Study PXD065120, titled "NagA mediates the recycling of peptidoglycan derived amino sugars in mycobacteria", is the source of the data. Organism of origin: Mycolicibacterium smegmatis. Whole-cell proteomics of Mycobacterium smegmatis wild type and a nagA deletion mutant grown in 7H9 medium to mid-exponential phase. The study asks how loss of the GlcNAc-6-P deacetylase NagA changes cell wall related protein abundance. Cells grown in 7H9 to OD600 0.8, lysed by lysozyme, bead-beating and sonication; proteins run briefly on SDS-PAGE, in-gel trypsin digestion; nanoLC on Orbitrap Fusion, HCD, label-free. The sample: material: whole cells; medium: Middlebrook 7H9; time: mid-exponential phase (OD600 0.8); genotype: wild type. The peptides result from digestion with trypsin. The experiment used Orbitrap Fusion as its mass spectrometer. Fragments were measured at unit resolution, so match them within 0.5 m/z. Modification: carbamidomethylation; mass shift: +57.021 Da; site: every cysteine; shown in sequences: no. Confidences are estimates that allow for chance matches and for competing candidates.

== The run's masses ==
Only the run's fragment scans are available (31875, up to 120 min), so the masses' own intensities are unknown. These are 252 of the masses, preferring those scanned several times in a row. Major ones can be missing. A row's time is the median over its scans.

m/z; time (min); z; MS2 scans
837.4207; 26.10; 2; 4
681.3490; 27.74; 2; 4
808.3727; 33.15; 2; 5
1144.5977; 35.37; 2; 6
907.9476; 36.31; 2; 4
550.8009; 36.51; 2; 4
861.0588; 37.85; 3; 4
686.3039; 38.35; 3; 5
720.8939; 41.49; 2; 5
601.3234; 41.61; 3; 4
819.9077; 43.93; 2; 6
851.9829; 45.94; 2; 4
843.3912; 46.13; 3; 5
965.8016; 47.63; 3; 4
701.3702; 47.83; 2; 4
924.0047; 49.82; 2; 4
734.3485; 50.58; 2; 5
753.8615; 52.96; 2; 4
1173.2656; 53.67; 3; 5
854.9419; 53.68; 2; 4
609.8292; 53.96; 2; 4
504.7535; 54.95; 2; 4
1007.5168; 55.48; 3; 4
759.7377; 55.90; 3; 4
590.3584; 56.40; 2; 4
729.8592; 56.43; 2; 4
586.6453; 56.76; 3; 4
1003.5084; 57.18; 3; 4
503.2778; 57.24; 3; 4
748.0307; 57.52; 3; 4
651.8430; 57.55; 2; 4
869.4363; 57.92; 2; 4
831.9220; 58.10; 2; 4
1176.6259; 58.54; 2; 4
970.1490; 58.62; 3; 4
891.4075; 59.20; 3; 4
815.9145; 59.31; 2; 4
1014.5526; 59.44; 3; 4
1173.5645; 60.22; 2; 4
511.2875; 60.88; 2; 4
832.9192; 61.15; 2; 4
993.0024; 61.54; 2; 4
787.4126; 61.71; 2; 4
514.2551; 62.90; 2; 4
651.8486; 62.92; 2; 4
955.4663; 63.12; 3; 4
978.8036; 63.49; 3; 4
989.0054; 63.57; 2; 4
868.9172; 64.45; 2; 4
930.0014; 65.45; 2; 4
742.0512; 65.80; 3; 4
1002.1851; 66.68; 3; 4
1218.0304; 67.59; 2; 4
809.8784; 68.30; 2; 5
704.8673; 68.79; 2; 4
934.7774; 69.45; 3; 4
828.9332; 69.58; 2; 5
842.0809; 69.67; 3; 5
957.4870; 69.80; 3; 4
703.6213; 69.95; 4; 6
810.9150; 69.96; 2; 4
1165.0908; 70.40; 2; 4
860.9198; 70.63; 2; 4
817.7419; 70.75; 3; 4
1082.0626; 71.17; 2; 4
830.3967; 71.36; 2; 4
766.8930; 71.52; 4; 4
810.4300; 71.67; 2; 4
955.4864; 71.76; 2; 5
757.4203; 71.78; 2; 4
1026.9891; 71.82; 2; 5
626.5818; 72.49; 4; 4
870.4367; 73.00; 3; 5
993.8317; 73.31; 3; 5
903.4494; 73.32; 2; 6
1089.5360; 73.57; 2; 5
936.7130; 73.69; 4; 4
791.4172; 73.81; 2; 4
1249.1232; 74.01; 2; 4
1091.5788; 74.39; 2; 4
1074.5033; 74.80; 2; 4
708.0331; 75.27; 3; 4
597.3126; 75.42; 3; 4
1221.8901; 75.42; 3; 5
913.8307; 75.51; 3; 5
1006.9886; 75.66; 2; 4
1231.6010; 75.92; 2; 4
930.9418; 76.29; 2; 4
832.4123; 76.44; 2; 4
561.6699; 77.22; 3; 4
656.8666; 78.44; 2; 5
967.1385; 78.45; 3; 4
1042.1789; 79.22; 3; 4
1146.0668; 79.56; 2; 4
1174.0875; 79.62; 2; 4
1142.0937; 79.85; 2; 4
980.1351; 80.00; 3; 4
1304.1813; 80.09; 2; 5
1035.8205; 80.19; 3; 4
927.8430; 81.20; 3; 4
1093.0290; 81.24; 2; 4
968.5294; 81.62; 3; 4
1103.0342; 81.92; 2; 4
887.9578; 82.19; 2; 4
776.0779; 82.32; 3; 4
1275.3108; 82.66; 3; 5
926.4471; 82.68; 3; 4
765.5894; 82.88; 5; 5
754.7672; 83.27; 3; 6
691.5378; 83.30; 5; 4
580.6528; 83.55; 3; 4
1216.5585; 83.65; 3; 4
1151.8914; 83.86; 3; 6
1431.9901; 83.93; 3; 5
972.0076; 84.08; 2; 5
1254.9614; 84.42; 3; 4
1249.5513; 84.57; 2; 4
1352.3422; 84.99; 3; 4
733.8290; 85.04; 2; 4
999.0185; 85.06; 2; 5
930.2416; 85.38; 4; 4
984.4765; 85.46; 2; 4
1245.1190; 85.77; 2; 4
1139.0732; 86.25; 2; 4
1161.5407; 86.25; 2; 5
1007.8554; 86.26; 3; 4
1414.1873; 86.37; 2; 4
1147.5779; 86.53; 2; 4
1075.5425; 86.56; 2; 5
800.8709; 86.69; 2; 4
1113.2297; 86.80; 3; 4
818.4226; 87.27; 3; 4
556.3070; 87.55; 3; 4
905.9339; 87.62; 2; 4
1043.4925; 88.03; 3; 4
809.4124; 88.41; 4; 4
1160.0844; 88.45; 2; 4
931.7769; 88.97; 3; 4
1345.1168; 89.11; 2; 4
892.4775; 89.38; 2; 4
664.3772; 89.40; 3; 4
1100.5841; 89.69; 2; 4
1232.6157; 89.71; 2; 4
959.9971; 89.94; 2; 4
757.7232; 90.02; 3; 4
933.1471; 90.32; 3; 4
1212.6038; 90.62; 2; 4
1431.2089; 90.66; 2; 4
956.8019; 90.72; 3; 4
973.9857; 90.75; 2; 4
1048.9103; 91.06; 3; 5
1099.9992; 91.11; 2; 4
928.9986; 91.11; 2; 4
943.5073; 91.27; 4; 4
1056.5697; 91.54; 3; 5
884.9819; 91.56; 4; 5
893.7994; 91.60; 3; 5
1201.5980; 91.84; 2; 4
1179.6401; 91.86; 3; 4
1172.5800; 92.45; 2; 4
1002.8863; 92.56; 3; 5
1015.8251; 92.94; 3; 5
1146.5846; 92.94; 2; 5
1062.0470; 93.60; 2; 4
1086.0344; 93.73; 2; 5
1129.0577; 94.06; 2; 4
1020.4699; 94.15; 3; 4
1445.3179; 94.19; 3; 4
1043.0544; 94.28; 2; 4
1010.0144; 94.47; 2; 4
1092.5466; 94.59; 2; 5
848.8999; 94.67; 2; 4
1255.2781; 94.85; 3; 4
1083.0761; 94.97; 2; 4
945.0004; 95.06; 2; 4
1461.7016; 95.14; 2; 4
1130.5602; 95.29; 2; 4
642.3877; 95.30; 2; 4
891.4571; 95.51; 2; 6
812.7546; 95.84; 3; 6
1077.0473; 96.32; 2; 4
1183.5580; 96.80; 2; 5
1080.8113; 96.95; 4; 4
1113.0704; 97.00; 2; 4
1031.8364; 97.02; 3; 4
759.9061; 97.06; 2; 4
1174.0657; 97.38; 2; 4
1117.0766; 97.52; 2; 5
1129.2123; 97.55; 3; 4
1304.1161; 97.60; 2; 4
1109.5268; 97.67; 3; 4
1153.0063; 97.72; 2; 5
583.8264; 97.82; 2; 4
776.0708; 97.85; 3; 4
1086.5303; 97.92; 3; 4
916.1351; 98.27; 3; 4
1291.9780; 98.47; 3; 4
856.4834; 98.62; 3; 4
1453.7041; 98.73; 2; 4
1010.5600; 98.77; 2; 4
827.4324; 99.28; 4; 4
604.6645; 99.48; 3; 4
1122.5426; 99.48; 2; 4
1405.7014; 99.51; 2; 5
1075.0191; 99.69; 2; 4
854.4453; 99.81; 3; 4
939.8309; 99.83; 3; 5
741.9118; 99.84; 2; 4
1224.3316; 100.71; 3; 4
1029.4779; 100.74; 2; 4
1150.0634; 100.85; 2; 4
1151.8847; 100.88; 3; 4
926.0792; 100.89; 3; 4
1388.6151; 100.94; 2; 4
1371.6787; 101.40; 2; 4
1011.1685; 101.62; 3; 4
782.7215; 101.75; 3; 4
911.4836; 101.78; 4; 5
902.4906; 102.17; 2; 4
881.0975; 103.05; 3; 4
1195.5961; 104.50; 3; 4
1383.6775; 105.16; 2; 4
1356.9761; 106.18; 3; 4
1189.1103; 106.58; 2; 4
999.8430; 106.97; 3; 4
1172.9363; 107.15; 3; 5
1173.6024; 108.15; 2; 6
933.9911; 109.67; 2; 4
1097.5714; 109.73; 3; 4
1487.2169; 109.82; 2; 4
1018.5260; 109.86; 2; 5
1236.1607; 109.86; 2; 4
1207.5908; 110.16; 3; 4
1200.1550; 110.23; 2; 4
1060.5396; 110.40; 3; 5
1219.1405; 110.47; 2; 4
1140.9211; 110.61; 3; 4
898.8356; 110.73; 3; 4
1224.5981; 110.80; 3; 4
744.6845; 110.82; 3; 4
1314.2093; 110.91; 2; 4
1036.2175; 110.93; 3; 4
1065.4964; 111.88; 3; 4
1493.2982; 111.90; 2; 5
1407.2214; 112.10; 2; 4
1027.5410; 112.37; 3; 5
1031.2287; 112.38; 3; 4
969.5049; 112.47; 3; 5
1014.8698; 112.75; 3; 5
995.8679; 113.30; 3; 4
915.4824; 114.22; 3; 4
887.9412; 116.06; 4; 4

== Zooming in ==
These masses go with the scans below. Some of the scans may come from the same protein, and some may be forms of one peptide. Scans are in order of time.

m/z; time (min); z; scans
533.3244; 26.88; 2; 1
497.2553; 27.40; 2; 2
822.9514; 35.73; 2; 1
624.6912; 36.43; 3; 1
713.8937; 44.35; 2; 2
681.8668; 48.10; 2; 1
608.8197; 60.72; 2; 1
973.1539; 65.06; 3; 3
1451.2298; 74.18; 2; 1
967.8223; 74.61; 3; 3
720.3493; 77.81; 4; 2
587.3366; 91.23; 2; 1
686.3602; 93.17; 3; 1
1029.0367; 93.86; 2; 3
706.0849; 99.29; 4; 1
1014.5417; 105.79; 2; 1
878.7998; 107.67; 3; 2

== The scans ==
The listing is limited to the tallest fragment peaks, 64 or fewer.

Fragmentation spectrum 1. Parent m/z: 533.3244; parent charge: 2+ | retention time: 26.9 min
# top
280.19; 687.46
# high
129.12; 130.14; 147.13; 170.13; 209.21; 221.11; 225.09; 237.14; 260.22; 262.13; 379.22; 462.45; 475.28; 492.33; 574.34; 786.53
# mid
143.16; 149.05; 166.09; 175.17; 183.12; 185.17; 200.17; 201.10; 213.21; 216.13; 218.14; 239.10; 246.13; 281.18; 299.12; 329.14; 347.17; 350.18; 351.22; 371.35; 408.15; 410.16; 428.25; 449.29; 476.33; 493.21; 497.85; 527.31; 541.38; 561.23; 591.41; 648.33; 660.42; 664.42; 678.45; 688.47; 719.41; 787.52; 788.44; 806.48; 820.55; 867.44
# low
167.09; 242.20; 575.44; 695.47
Identified fragments:
mz,ion
280.19,b3
687.46,y6
786.53,y7
462.45,y8²⁺
379.22,b4
147.13,y1
262.13,b3-H2O
475.28,y4
129.12,y1-H2O
260.22,y2
492.33,b5
574.34,y5
688.47,y6 isotope
591.41,b6
787.52,y7 isotope
351.22,a4
493.21,b5 isotope
497.85,y9²⁺
678.45,b7
806.48,b8
660.42,b7-H2O
476.33,y4 isotope
143.16,b2
575.44,y5 isotope
242.20,y2-H2O
What it could be:
1. AAHVLVSQIK, confident
From: Acyl-CoA dehydrogenase (MSMEG_0102, A0QNN0)

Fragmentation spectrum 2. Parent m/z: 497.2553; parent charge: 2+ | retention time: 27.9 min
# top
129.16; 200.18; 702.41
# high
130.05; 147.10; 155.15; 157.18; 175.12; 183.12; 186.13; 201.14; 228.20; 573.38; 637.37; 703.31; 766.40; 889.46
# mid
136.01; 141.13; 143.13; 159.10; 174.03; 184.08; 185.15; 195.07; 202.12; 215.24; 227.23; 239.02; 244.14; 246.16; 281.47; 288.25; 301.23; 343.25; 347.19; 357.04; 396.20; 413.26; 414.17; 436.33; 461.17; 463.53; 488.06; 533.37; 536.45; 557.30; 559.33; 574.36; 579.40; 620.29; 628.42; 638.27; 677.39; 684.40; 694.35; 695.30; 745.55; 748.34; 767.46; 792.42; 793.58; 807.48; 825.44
Identified fragments:
mz,ion
200.18,a2
766.40,y6
175.12,y1
157.18,y1-H2O
228.20,b2
637.37,y5
748.34,y6-H2O
288.25,y2
767.46,y6 isotope
357.04,b3
536.45,y4
559.33,b5
620.29,y5-NH3
What it could be:
1. NIETTM(+15.99)LR, confident
From: Acyl-CoA dehydrogenase (MSMEG_0102, A0QNN0)

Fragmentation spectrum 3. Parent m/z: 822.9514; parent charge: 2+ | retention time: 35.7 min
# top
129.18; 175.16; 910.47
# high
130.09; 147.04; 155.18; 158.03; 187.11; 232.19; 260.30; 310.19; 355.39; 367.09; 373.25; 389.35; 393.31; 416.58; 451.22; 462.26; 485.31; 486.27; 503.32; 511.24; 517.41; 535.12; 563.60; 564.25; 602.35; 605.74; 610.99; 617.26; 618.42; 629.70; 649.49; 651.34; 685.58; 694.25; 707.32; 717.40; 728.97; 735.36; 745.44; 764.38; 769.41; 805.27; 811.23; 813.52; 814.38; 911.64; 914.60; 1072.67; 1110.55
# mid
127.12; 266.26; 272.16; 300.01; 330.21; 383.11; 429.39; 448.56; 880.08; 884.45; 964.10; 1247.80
Identified fragments:
mz,ion
910.47,y8
129.18,y1-H2O
735.36,b7
717.40,b7-H2O
813.52,y7
147.04,y1
389.35,y3
911.64,y8 isotope
814.38,y7 isotope
1110.55,y10 or b11-NH3
617.26,y5
260.30,y2
155.18,b2
535.12,b5
266.26,b3-NH3
1247.80,y11
127.12,a2
What it could be:
1. GPKDHTVPPVVEELK, confident
From: Acyl-CoA dehydrogenase (MSMEG_0102, A0QNN0)

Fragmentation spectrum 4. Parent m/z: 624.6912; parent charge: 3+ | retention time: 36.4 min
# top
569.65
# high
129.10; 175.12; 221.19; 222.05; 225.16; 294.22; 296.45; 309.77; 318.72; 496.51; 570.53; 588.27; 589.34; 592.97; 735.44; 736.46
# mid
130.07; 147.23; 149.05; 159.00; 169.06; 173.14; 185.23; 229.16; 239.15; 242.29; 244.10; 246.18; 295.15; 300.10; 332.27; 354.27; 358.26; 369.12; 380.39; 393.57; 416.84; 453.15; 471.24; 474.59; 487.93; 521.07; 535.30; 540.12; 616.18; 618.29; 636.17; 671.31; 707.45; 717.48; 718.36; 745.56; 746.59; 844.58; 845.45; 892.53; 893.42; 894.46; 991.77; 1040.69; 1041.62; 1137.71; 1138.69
Against scan 3, this peptide measures about 227.16 Da heavier. Shared peaks include that scan's b5, b7 and y1. Shifted by that mass: that scan's y5 to 844.58 (y7 here), y7 to 1040.69 (y9 here), y8 to 1137.71 (y10 here).
Identified fragments:
mz,ion
569.65,y10²⁺
735.44,b7
129.10,y1-H2O
736.46,b7 isotope
318.72,b6²⁺
717.48,b7-H2O
1040.69,y9
416.84,b8²⁺
246.18,y2
1137.71,y10
745.56,y6
618.29,b6-H2O
521.07,y9²⁺
844.58,y7
147.23,y1
535.30,b5
636.17,b6
229.16,y2-NH3
What it could be:
1. GPKDHTVPPVVEELKVK, confident
From: Acyl-CoA dehydrogenase (MSMEG_0102, A0QNN0)

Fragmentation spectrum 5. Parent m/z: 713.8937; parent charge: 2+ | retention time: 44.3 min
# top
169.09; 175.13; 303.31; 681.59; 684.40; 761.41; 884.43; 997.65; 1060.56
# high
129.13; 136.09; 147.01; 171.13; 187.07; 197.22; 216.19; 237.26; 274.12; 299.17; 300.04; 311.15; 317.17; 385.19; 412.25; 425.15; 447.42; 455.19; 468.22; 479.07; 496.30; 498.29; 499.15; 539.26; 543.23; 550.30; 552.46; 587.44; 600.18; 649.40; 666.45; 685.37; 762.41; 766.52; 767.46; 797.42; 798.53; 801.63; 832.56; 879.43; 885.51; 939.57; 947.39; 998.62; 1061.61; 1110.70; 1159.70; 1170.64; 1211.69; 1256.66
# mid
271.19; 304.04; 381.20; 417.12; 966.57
Identified fragments:
mz,ion
761.41,y6
1060.56,y9
175.13,y1
832.56,y7
1159.70,y10
666.45,b7
762.41,y6 isotope
171.13,b2
1061.61,y9 isotope
274.12,y2
1256.66,y11
649.40,b7-NH3
136.09,immonium Y
381.20,y6²⁺
What it could be:
1. VAPVNNAPIYNVR, confident
From: NLP/P60 (MSMEI_4156, I7FPG6)

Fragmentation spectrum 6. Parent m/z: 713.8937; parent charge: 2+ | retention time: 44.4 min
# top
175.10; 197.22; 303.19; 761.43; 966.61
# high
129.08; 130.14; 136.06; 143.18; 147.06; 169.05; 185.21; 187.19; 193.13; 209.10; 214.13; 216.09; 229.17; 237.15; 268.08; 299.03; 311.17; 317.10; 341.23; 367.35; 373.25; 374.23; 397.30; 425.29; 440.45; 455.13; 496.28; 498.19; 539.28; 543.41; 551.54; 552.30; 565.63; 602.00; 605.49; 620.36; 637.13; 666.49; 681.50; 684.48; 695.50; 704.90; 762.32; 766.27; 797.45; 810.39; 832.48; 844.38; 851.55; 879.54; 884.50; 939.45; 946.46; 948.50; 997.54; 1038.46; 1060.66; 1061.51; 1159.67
Same precursor as scan 5 and at about the same time. The peaks in common include that scan's b7, y1, y6, y7, y9 and y10.
Identified fragments:
mz,ion
761.43,y6
175.10,y1
1060.66,y9
762.32,y6 isotope
832.48,y7
946.46,y8
704.90,precursor-H2O²⁺
1159.67,y10
143.18,a2
666.49,b7
136.06,immonium Y
1061.51,y9 isotope
268.08,b3
367.35,b4
What it could be:
1. VAPVNNAPIYNVR, confident
From: NLP/P60 (MSMEI_4156, I7FPG6)

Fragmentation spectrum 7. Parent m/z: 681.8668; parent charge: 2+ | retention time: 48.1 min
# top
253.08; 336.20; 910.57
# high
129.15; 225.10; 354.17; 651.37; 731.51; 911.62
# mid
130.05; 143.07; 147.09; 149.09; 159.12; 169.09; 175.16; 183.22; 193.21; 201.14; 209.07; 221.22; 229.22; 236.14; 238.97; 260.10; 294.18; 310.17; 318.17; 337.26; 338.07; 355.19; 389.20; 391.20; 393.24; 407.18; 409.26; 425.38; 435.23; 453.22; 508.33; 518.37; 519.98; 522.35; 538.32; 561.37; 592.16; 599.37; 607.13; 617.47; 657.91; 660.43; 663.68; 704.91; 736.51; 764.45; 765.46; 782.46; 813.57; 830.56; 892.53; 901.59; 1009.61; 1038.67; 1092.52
Against scan 3, this peptide measures about 282.17 Da lighter. Recurring here: that scan's y1, y2, y3, y5, y7 and y8. Moved by the same mass: scan 3's b5 to 253.08 (b2 here), b7 to 453.22 (b4 here).
Identified fragments:
mz,ion
910.57,y8
253.08,b2
336.20,b3-H2O
354.17,b3
911.62,y8 isotope
225.10,a2
129.15,y1-H2O
1009.61,y9
435.23,b4-H2O
407.18,y7²⁺
453.22,b4
813.57,y7
617.47,y5
892.53,y8-H2O
260.10,y2
522.35,a5
147.09,y1
389.20,y3
518.37,y4
355.19,b3 isotope
599.37,y5-H2O
What it could be:
1. DHTVPPVVEELK, confident
From: Acyl-CoA dehydrogenase (MSMEG_0102, A0QNN0)

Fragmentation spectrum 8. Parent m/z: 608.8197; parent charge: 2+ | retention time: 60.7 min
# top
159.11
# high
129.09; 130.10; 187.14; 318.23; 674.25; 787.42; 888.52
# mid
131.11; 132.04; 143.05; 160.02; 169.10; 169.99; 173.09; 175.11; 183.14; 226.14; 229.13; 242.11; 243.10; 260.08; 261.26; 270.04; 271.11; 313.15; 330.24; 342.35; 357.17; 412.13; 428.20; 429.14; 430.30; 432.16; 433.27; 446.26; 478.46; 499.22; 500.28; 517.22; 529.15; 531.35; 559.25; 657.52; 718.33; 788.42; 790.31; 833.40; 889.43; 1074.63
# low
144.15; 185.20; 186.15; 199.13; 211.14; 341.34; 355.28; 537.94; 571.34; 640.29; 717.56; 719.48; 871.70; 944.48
Identified fragments:
mz,ion
159.11,immonium W
888.52,y8
674.25,y6
129.09,y1-H2O
787.42,y7
318.23,y3
559.25,y5
889.43,y8 isotope
429.14,y4-NH3
446.26,y4
261.26,y2
788.42,y7 isotope
412.13,b4-H2O
1074.63,y9
428.20,y4-H2O
143.05,b2
537.94,y9²⁺
640.29,b6-H2O
What it could be:
1. AAWTIDLQGNK, confident
From: Acyl-CoA dehydrogenase (MSMEG_0102, A0QNN0)

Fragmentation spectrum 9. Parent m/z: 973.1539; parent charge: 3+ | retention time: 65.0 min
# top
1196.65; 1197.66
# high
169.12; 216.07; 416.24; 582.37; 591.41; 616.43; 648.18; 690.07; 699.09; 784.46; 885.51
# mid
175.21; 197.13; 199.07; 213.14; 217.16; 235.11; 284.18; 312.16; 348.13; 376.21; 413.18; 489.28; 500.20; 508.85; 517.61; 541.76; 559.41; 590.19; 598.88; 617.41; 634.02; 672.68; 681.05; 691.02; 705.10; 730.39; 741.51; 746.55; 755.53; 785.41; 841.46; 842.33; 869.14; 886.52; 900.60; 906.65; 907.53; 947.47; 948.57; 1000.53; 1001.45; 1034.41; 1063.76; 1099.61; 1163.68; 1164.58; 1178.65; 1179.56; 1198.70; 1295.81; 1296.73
Identified fragments:
mz,ion
1196.65,y11
1197.66,y11 isotope
690.07,b13-H2O²⁺
784.46,y7
885.51,y8
699.09,b13²⁺
416.24,y3
216.07,b2
1000.53,y9
598.88,y11²⁺
755.53,b14²⁺
1295.81,y12
785.41,y7 isotope
886.52,y8 isotope
705.10,y13²⁺
746.55,b14-H2O²⁺
1296.73,y12 isotope
1001.45,y9 isotope
1099.61,y10
175.21,y1
1034.41,b10
199.07,b2-NH3
1179.56,y11-NH3
1178.65,y11-H2O
What it could be:
1. TNPDAAAHQQQSM(+15.99)ILVPVDTPGVDIQR, confident
From: Acyl-CoA dehydrogenase (MSMEG_0102, A0QNN0)

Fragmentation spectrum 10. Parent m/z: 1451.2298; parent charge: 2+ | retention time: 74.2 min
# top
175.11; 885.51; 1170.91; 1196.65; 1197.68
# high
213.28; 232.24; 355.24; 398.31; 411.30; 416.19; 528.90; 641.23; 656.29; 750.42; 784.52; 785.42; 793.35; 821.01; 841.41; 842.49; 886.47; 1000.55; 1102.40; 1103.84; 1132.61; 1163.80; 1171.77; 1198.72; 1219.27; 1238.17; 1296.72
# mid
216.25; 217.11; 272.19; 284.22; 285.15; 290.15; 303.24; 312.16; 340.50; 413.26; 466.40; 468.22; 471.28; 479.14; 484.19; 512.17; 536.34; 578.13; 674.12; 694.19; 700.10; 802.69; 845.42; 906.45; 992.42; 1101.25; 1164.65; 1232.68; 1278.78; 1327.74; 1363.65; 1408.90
Relative to scan 9, this peptide measures about 15.99 Da lighter. Recurring here: that scan's b2, y1, y3, y7, y8, y9 and y11.
Identified fragments:
mz,ion
1196.65,y11
885.51,y8
1197.68,y11 isotope
175.11,y1
886.47,y8 isotope
416.19,y3
784.52,y7
641.23,b7
785.42,y7 isotope
1000.55,y9
750.42,a8
398.31,y3-H2O
1408.90,y13
1363.65,b13-NH3
906.45,b9
216.25,b2
471.28,a5
303.24,y2
What it could be:
1. TNPDAAAHQQQSMILVPVDTPGVDIQR, probable
From: Acyl-CoA dehydrogenase (MSMEG_0102, A0QNN0)

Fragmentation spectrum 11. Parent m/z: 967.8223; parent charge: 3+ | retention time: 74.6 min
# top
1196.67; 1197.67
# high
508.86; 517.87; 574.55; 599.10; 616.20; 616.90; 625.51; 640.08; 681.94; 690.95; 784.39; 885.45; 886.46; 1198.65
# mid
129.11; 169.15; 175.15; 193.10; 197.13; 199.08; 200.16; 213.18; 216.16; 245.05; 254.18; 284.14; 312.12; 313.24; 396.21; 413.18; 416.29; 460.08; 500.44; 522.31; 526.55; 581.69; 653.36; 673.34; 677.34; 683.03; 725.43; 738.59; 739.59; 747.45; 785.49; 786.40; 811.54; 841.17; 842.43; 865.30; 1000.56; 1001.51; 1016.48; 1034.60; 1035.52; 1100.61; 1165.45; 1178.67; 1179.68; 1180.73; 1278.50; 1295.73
Same neutral mass as scan 10, in a different charge state and at about the same time. Recurring here: that scan's b2, y1, y3, y7, y8, y9 and y11.
Identified fragments:
mz,ion
1196.67,y11
1197.67,y11 isotope
625.51,b12²⁺
885.45,y8
784.39,y7
681.94,b13-H2O²⁺
886.46,y8 isotope
690.95,b13²⁺
517.87,b10²⁺
599.10,y11²⁺
416.29,y3
785.49,y7 isotope
1000.56,y9
216.16,b2
581.69,b11²⁺
747.45,b14²⁺
1001.51,y9 isotope
175.15,y1
1034.60,b10
1295.73,y12
1035.52,b10 isotope
1179.68,y11-NH3
1180.73,y11-NH3 isotope
1178.67,y11-H2O
199.08,b2-NH3
1016.48,b10-H2O
What it could be:
1. TNPDAAAHQQQSMILVPVDTPGVDIQR, confident
From: Acyl-CoA dehydrogenase (MSMEG_0102, A0QNN0)

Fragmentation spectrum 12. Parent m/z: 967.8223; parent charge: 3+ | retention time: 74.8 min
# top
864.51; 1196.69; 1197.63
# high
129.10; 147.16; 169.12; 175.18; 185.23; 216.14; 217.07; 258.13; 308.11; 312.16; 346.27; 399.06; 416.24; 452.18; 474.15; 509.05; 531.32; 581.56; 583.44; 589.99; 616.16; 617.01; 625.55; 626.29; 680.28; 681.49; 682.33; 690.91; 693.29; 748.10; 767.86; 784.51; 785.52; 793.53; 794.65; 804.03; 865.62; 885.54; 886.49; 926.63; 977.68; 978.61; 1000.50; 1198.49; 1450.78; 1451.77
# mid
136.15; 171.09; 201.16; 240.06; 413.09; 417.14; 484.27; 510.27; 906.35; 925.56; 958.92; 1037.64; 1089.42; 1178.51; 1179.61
Same precursor as scan 11 and at about the same time. Shared peaks include scan 11's b12²⁺, b13²⁺, y1, y3, y7, y8, y9 and y11.
Identified fragments:
mz,ion
1196.69,y11
1197.63,y11 isotope
885.54,y8
625.55,b12²⁺
1000.50,y9
690.91,b13²⁺
784.51,y7
416.24,y3
175.18,y1
216.14,b2
804.03,b15²⁺
531.32,y4
886.49,y8 isotope
1179.61,y11-NH3
925.56,y17-H2O²⁺
906.35,b9
What it could be:
1. TNPDAAAHQQQSMILVPVDTPGVDIQR, confident
From: Acyl-CoA dehydrogenase (MSMEG_0102, A0QNN0)

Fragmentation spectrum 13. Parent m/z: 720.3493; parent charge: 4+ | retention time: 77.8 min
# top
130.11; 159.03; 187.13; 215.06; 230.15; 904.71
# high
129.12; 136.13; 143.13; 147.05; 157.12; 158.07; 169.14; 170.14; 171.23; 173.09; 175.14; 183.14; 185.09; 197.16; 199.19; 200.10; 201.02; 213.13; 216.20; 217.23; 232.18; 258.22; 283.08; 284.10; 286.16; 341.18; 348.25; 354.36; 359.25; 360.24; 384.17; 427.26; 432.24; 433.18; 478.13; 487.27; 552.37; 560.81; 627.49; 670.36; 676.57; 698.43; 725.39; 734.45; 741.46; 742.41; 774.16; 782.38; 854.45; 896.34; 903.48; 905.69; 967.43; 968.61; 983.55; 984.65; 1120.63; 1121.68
Identified fragments:
mz,ion
159.03,immonium W
904.71,y16²⁺
230.15,a2
670.36,y6
1120.63,y10
359.25,b3
560.81,y10²⁺
258.22,b2
983.55,y9
741.46,y7
432.24,y4
175.14,y1
854.45,y8
725.39,y13²⁺ or b7-NH3
1121.68,y10 isotope
984.65,y9 isotope
782.38,y14²⁺
341.18,b3-H2O
552.37,y5-NH3
157.12,y1-H2O
What it could be:
1. WATPANTAEEPFNTDIHELATHGLSR, confident
From: Ferredoxin-dependent glutamate synthase (MSMEG_5594, A0R3U1)

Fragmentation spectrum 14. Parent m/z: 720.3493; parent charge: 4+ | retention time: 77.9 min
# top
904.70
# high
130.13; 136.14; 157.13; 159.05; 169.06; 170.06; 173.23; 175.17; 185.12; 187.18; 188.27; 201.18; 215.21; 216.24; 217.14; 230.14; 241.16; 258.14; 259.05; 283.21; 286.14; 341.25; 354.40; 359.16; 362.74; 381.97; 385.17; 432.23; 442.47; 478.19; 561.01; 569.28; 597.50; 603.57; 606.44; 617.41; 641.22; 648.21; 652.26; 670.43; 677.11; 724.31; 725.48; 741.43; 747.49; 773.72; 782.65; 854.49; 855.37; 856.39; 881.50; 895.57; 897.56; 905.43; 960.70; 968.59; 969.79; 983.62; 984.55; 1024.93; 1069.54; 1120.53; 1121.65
Same precursor as scan 13 and at about the same time. Shared peaks include that scan's y6, y7, y8, y9, y10, y10²⁺, y14²⁺ and y16²⁺.
Identified fragments:
mz,ion
904.70,y16²⁺
258.14,b2
159.05,immonium W
725.48,y13²⁺
856.39,y15²⁺
670.43,y6
359.16,b3
983.62,y9
782.65,y14²⁺
1120.53,y10
603.57,y16³⁺
854.49,y8
561.01,y10²⁺
432.23,y4
230.14,a2
741.43,y7
641.22,b6
895.57,y16-H2O²⁺
984.55,y9 isotope
617.41,y11²⁺
724.31,b7-H2O or y7-NH3
569.28,y5
157.13,y1-H2O
175.17,y1
341.25,b3-H2O
What it could be:
1. WATPANTAEEPFNTDIHELATHGLSR, confident
From: Ferredoxin-dependent glutamate synthase (MSMEG_5594, A0R3U1)

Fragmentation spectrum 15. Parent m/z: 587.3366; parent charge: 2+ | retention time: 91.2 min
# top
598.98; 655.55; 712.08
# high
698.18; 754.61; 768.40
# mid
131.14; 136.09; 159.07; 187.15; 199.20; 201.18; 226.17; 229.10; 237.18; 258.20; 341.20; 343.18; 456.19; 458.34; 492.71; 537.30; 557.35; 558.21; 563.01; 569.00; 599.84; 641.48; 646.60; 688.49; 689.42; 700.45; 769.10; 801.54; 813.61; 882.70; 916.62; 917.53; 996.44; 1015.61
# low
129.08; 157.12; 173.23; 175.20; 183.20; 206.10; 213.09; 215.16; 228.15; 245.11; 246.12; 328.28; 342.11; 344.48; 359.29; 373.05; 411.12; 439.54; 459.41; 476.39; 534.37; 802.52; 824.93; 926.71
Identified fragments:
mz,ion
916.62,y8
557.35,y5
159.07,b2
688.49,y6
917.53,y8 isotope
458.34,y4
229.10,y2-NH3
801.54,y7
131.14,a2
258.20,b3
1015.61,y9
341.20,y3-H2O
175.20,y1
802.52,y7 isotope
246.12,y2
157.12,y1-H2O
359.29,y3
228.15,y2-H2O
What it could be:
1. SAVDLMVVLAR, confident
From: Ferredoxin-dependent glutamate synthase (MSMEG_5594, A0R3U1)

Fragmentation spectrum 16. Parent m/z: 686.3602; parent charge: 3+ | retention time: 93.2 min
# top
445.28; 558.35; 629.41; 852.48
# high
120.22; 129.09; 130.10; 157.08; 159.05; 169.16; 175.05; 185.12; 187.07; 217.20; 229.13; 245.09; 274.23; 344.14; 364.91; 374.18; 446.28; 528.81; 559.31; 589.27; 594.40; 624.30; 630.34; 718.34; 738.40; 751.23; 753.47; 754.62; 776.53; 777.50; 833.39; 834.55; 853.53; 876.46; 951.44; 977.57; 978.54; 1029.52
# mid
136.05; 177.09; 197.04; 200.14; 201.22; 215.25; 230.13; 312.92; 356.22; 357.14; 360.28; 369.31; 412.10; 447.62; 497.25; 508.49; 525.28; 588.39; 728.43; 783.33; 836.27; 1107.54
Identified fragments:
mz,ion
629.41,y6
852.48,b8
445.28,y4
558.35,y5
833.39,y8
630.34,y6 isotope
559.31,y5 isotope
120.22,immonium F
229.13,y2-NH3
624.30,b6
446.28,y4 isotope
776.53,y7
175.05,y1
853.53,b8 isotope
977.57,y10
951.44,b9
157.08,y1-H2O
169.16,a2
374.18,y3
834.55,y8 isotope
978.54,y10 isotope
356.22,y3-H2O
What it could be:
1. VPAENLLDVEGSGFAIAQAR, confident
From: Acyl-CoA dehydrogenase (MSMEG_0102, A0QNN0)

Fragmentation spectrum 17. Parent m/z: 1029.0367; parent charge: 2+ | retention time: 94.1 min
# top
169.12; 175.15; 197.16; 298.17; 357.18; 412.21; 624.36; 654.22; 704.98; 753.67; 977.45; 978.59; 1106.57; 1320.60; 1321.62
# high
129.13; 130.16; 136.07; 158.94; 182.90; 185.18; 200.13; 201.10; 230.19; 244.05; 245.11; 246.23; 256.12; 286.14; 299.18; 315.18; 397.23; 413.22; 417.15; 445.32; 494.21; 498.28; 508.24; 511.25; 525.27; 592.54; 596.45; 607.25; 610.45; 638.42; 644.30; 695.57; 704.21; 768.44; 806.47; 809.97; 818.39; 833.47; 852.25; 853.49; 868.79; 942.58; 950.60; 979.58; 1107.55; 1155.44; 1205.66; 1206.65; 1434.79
Same neutral mass as scan 16, at another charge. The peaks in common include scan 16's b6, y1, y4, y8 and y10.
Identified fragments:
mz,ion
1106.57,y11
175.15,y1
977.45,y10
1320.60,y13
169.12,a2
624.36,b6
197.16,b2
445.32,y4
397.23,b4
246.23,y2
1205.66,y12
511.25,b5
1107.55,y11 isotope
494.21,b5-NH3
1206.65,y12 isotope
833.47,y8
What it could be:
1. VPAENLLDVEGSGFAIAQAR, confident
From: Acyl-CoA dehydrogenase (MSMEG_0102, A0QNN0)

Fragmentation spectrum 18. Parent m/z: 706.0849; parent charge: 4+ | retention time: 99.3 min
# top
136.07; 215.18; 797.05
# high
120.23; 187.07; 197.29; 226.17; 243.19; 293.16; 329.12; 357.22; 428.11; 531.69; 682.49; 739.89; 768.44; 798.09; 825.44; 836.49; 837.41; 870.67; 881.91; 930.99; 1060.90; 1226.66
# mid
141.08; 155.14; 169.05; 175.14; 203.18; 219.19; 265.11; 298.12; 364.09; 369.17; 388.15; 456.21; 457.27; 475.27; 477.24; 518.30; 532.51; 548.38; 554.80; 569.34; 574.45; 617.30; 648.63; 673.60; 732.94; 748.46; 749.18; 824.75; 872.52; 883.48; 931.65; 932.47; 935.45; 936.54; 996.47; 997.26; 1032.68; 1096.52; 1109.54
Identified fragments:
mz,ion
797.05,y13²⁺
215.18,b2
136.07,immonium Y
836.49,b7
120.23,immonium F
870.67,y14²⁺
187.07,a2
531.69,y13³⁺
837.41,b7 isotope
748.46,y12²⁺
548.38,y8²⁺
203.18,y3²⁺
477.24,b4
388.15,y3-NH3
What it could be:
1. LTDFMVEFVFPAEAEYHAYREEK, confident
From: Acyl-CoA dehydrogenase (MSMEG_0102, A0QNN0)

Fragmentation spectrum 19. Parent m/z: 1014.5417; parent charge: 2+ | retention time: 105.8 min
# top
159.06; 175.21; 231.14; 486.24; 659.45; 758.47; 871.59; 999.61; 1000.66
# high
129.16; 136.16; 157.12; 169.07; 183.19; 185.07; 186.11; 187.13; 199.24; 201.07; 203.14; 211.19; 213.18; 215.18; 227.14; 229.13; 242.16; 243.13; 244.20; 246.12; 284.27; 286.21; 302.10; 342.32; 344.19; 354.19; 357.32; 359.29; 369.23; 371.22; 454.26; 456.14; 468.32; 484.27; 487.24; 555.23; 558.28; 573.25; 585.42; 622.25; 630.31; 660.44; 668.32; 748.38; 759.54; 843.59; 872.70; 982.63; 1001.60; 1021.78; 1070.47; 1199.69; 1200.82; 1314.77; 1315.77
Identified fragments:
mz,ion
231.14,b2
659.45,y6
999.61,y9
871.59,y8
175.21,y1
758.47,y7
159.06,immonium W
1000.66,y9 isotope
1199.69,y11
872.70,y8 isotope
1315.77,y12 isotope
1314.77,y12
203.14,a2
759.54,y7 isotope
1200.82,y11 isotope
157.12,y1-H2O
246.12,y2
558.28,y5
344.19,b3
229.13,y2-NH3
982.63,y9-NH3
342.32,y3-NH3
660.44,y6 isotope
359.29,y3
213.18,b2-H2O
What it could be:
1. TELPSWDSIQLVTAQLAR, confident
From: Ferredoxin-dependent glutamate synthase (MSMEG_5594, A0R3U1)

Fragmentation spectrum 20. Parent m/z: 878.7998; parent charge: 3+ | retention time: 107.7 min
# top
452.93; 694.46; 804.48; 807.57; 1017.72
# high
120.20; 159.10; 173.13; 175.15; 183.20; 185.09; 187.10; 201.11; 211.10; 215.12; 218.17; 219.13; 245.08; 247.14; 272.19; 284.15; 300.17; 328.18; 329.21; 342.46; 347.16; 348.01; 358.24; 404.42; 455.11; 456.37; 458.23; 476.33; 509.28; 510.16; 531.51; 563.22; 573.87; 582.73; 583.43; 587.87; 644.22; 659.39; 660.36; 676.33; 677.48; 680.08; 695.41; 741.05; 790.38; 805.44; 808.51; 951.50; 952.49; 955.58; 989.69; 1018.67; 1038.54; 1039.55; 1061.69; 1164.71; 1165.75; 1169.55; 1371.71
Identified fragments:
mz,ion
807.57,b7
1017.72,b9
452.93,b8²⁺
804.48,y8
694.46,b6
1018.67,b9 isotope
1038.54,y10
805.44,y8 isotope
1164.71,b10
201.11,y2-NH3
951.50,y9
808.51,b7 isotope
563.22,y5
120.20,immonium F
676.33,y6
1039.55,y10 isotope
218.17,y2
1165.75,b10 isotope
347.16,y3
509.28,b9²⁺
989.69,a9
659.39,y6-NH3
952.49,y9 isotope
1371.71,y13
1169.55,y11
329.21,y3-H2O
458.23,y4-H2O
476.33,y4
404.42,b7²⁺
What it could be:
1. RPLVLDIPLFVSDMSFGALSEEAK, confident
From: Ferredoxin-dependent glutamate synthase (MSMEG_5594, A0R3U1)

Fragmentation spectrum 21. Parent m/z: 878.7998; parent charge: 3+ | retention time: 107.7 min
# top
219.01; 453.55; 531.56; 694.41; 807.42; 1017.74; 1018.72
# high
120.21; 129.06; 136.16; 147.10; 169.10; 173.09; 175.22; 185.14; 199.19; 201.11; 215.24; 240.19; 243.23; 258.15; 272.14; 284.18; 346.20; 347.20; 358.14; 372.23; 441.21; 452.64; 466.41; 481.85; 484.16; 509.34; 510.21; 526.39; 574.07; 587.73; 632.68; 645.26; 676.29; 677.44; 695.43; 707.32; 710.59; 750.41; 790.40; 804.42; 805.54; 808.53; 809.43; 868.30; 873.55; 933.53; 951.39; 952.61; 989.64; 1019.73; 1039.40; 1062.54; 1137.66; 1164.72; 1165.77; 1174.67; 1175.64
The same precursor as scan 20 and at about the same time. The peaks in common include that scan's b7, b9, b9²⁺, b10, y3, y6, y8 and y9.
Identified fragments:
mz,ion
807.42,b7
694.41,b6
1017.74,b9
808.53,b7 isotope
804.42,y8
120.21,immonium F
201.11,y2-NH3
509.34,b9²⁺
676.29,y6
695.43,b6 isotope
951.39,y9
129.06,a1 or y1-H2O
147.10,y1
1164.72,b10
466.41,b4
347.20,y3
933.53,y9-H2O
What it could be:
1. RPLVLDIPLFVSDMSFGALSEEAK, confident
From: Ferredoxin-dependent glutamate synthase (MSMEG_5594, A0R3U1)

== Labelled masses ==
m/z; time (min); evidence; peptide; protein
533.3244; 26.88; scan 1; AAHVLVSQIK; Acyl-CoA dehydrogenase (A0QNN0)
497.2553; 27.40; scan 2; NIETTM(+15.99)LR; Acyl-CoA dehydrogenase (A0QNN0)
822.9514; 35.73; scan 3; GPKDHTVPPVVEELK; Acyl-CoA dehydrogenase (A0QNN0)
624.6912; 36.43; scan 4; GPKDHTVPPVVEELKVK; Acyl-CoA dehydrogenase (A0QNN0)
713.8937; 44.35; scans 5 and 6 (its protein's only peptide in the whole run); VAPVNNAPIYNVR; NLP/P60 (I7FPG6) (rests on one peptide)
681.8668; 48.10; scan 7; DHTVPPVVEELK; Acyl-CoA dehydrogenase (A0QNN0)
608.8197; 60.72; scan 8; AAWTIDLQGNK; Acyl-CoA dehydrogenase (A0QNN0)
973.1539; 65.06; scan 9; TNPDAAAHQQQSM(+15.99)ILVPVDTPGVDIQR; Acyl-CoA dehydrogenase (A0QNN0)
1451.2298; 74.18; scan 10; TNPDAAAHQQQSMILVPVDTPGVDIQR; Acyl-CoA dehydrogenase (A0QNN0)
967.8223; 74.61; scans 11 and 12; TNPDAAAHQQQSMILVPVDTPGVDIQR; Acyl-CoA dehydrogenase (A0QNN0)
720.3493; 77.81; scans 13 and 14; WATPANTAEEPFNTDIHELATHGLSR; Ferredoxin-dependent glutamate synthase (A0R3U1)
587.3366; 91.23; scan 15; SAVDLMVVLAR; Ferredoxin-dependent glutamate synthase (A0R3U1)
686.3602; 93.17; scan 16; VPAENLLDVEGSGFAIAQAR; Acyl-CoA dehydrogenase (A0QNN0)
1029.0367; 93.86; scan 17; VPAENLLDVEGSGFAIAQAR; Acyl-CoA dehydrogenase (A0QNN0)
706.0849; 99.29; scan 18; LTDFMVEFVFPAEAEYHAYREEK; Acyl-CoA dehydrogenase (A0QNN0)
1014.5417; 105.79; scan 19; TELPSWDSIQLVTAQLAR; Ferredoxin-dependent glutamate synthase (A0R3U1)
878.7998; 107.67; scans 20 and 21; RPLVLDIPLFVSDMSFGALSEEAK; Ferredoxin-dependent glutamate synthase (A0R3U1)

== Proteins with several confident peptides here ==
- Scans 1, 2, 3, 4, 7, 8, 9, 10, 11, 12, 16, 17 and 18: 9 peptides of Acyl-CoA dehydrogenase (MSMEG_0102, A0QNN0). These scans cover residues 19-58, 150-157, 188-214, 237-256 and 320-340 of its 411 residues.
- Scans 13, 14, 15, 19, 20 and 21: 4 peptides of Ferredoxin-dependent glutamate synthase (MSMEG_5594, A0R3U1). These scans cover residues 129-154, 169-186, 207-230 and 496-506 of its 542 residues.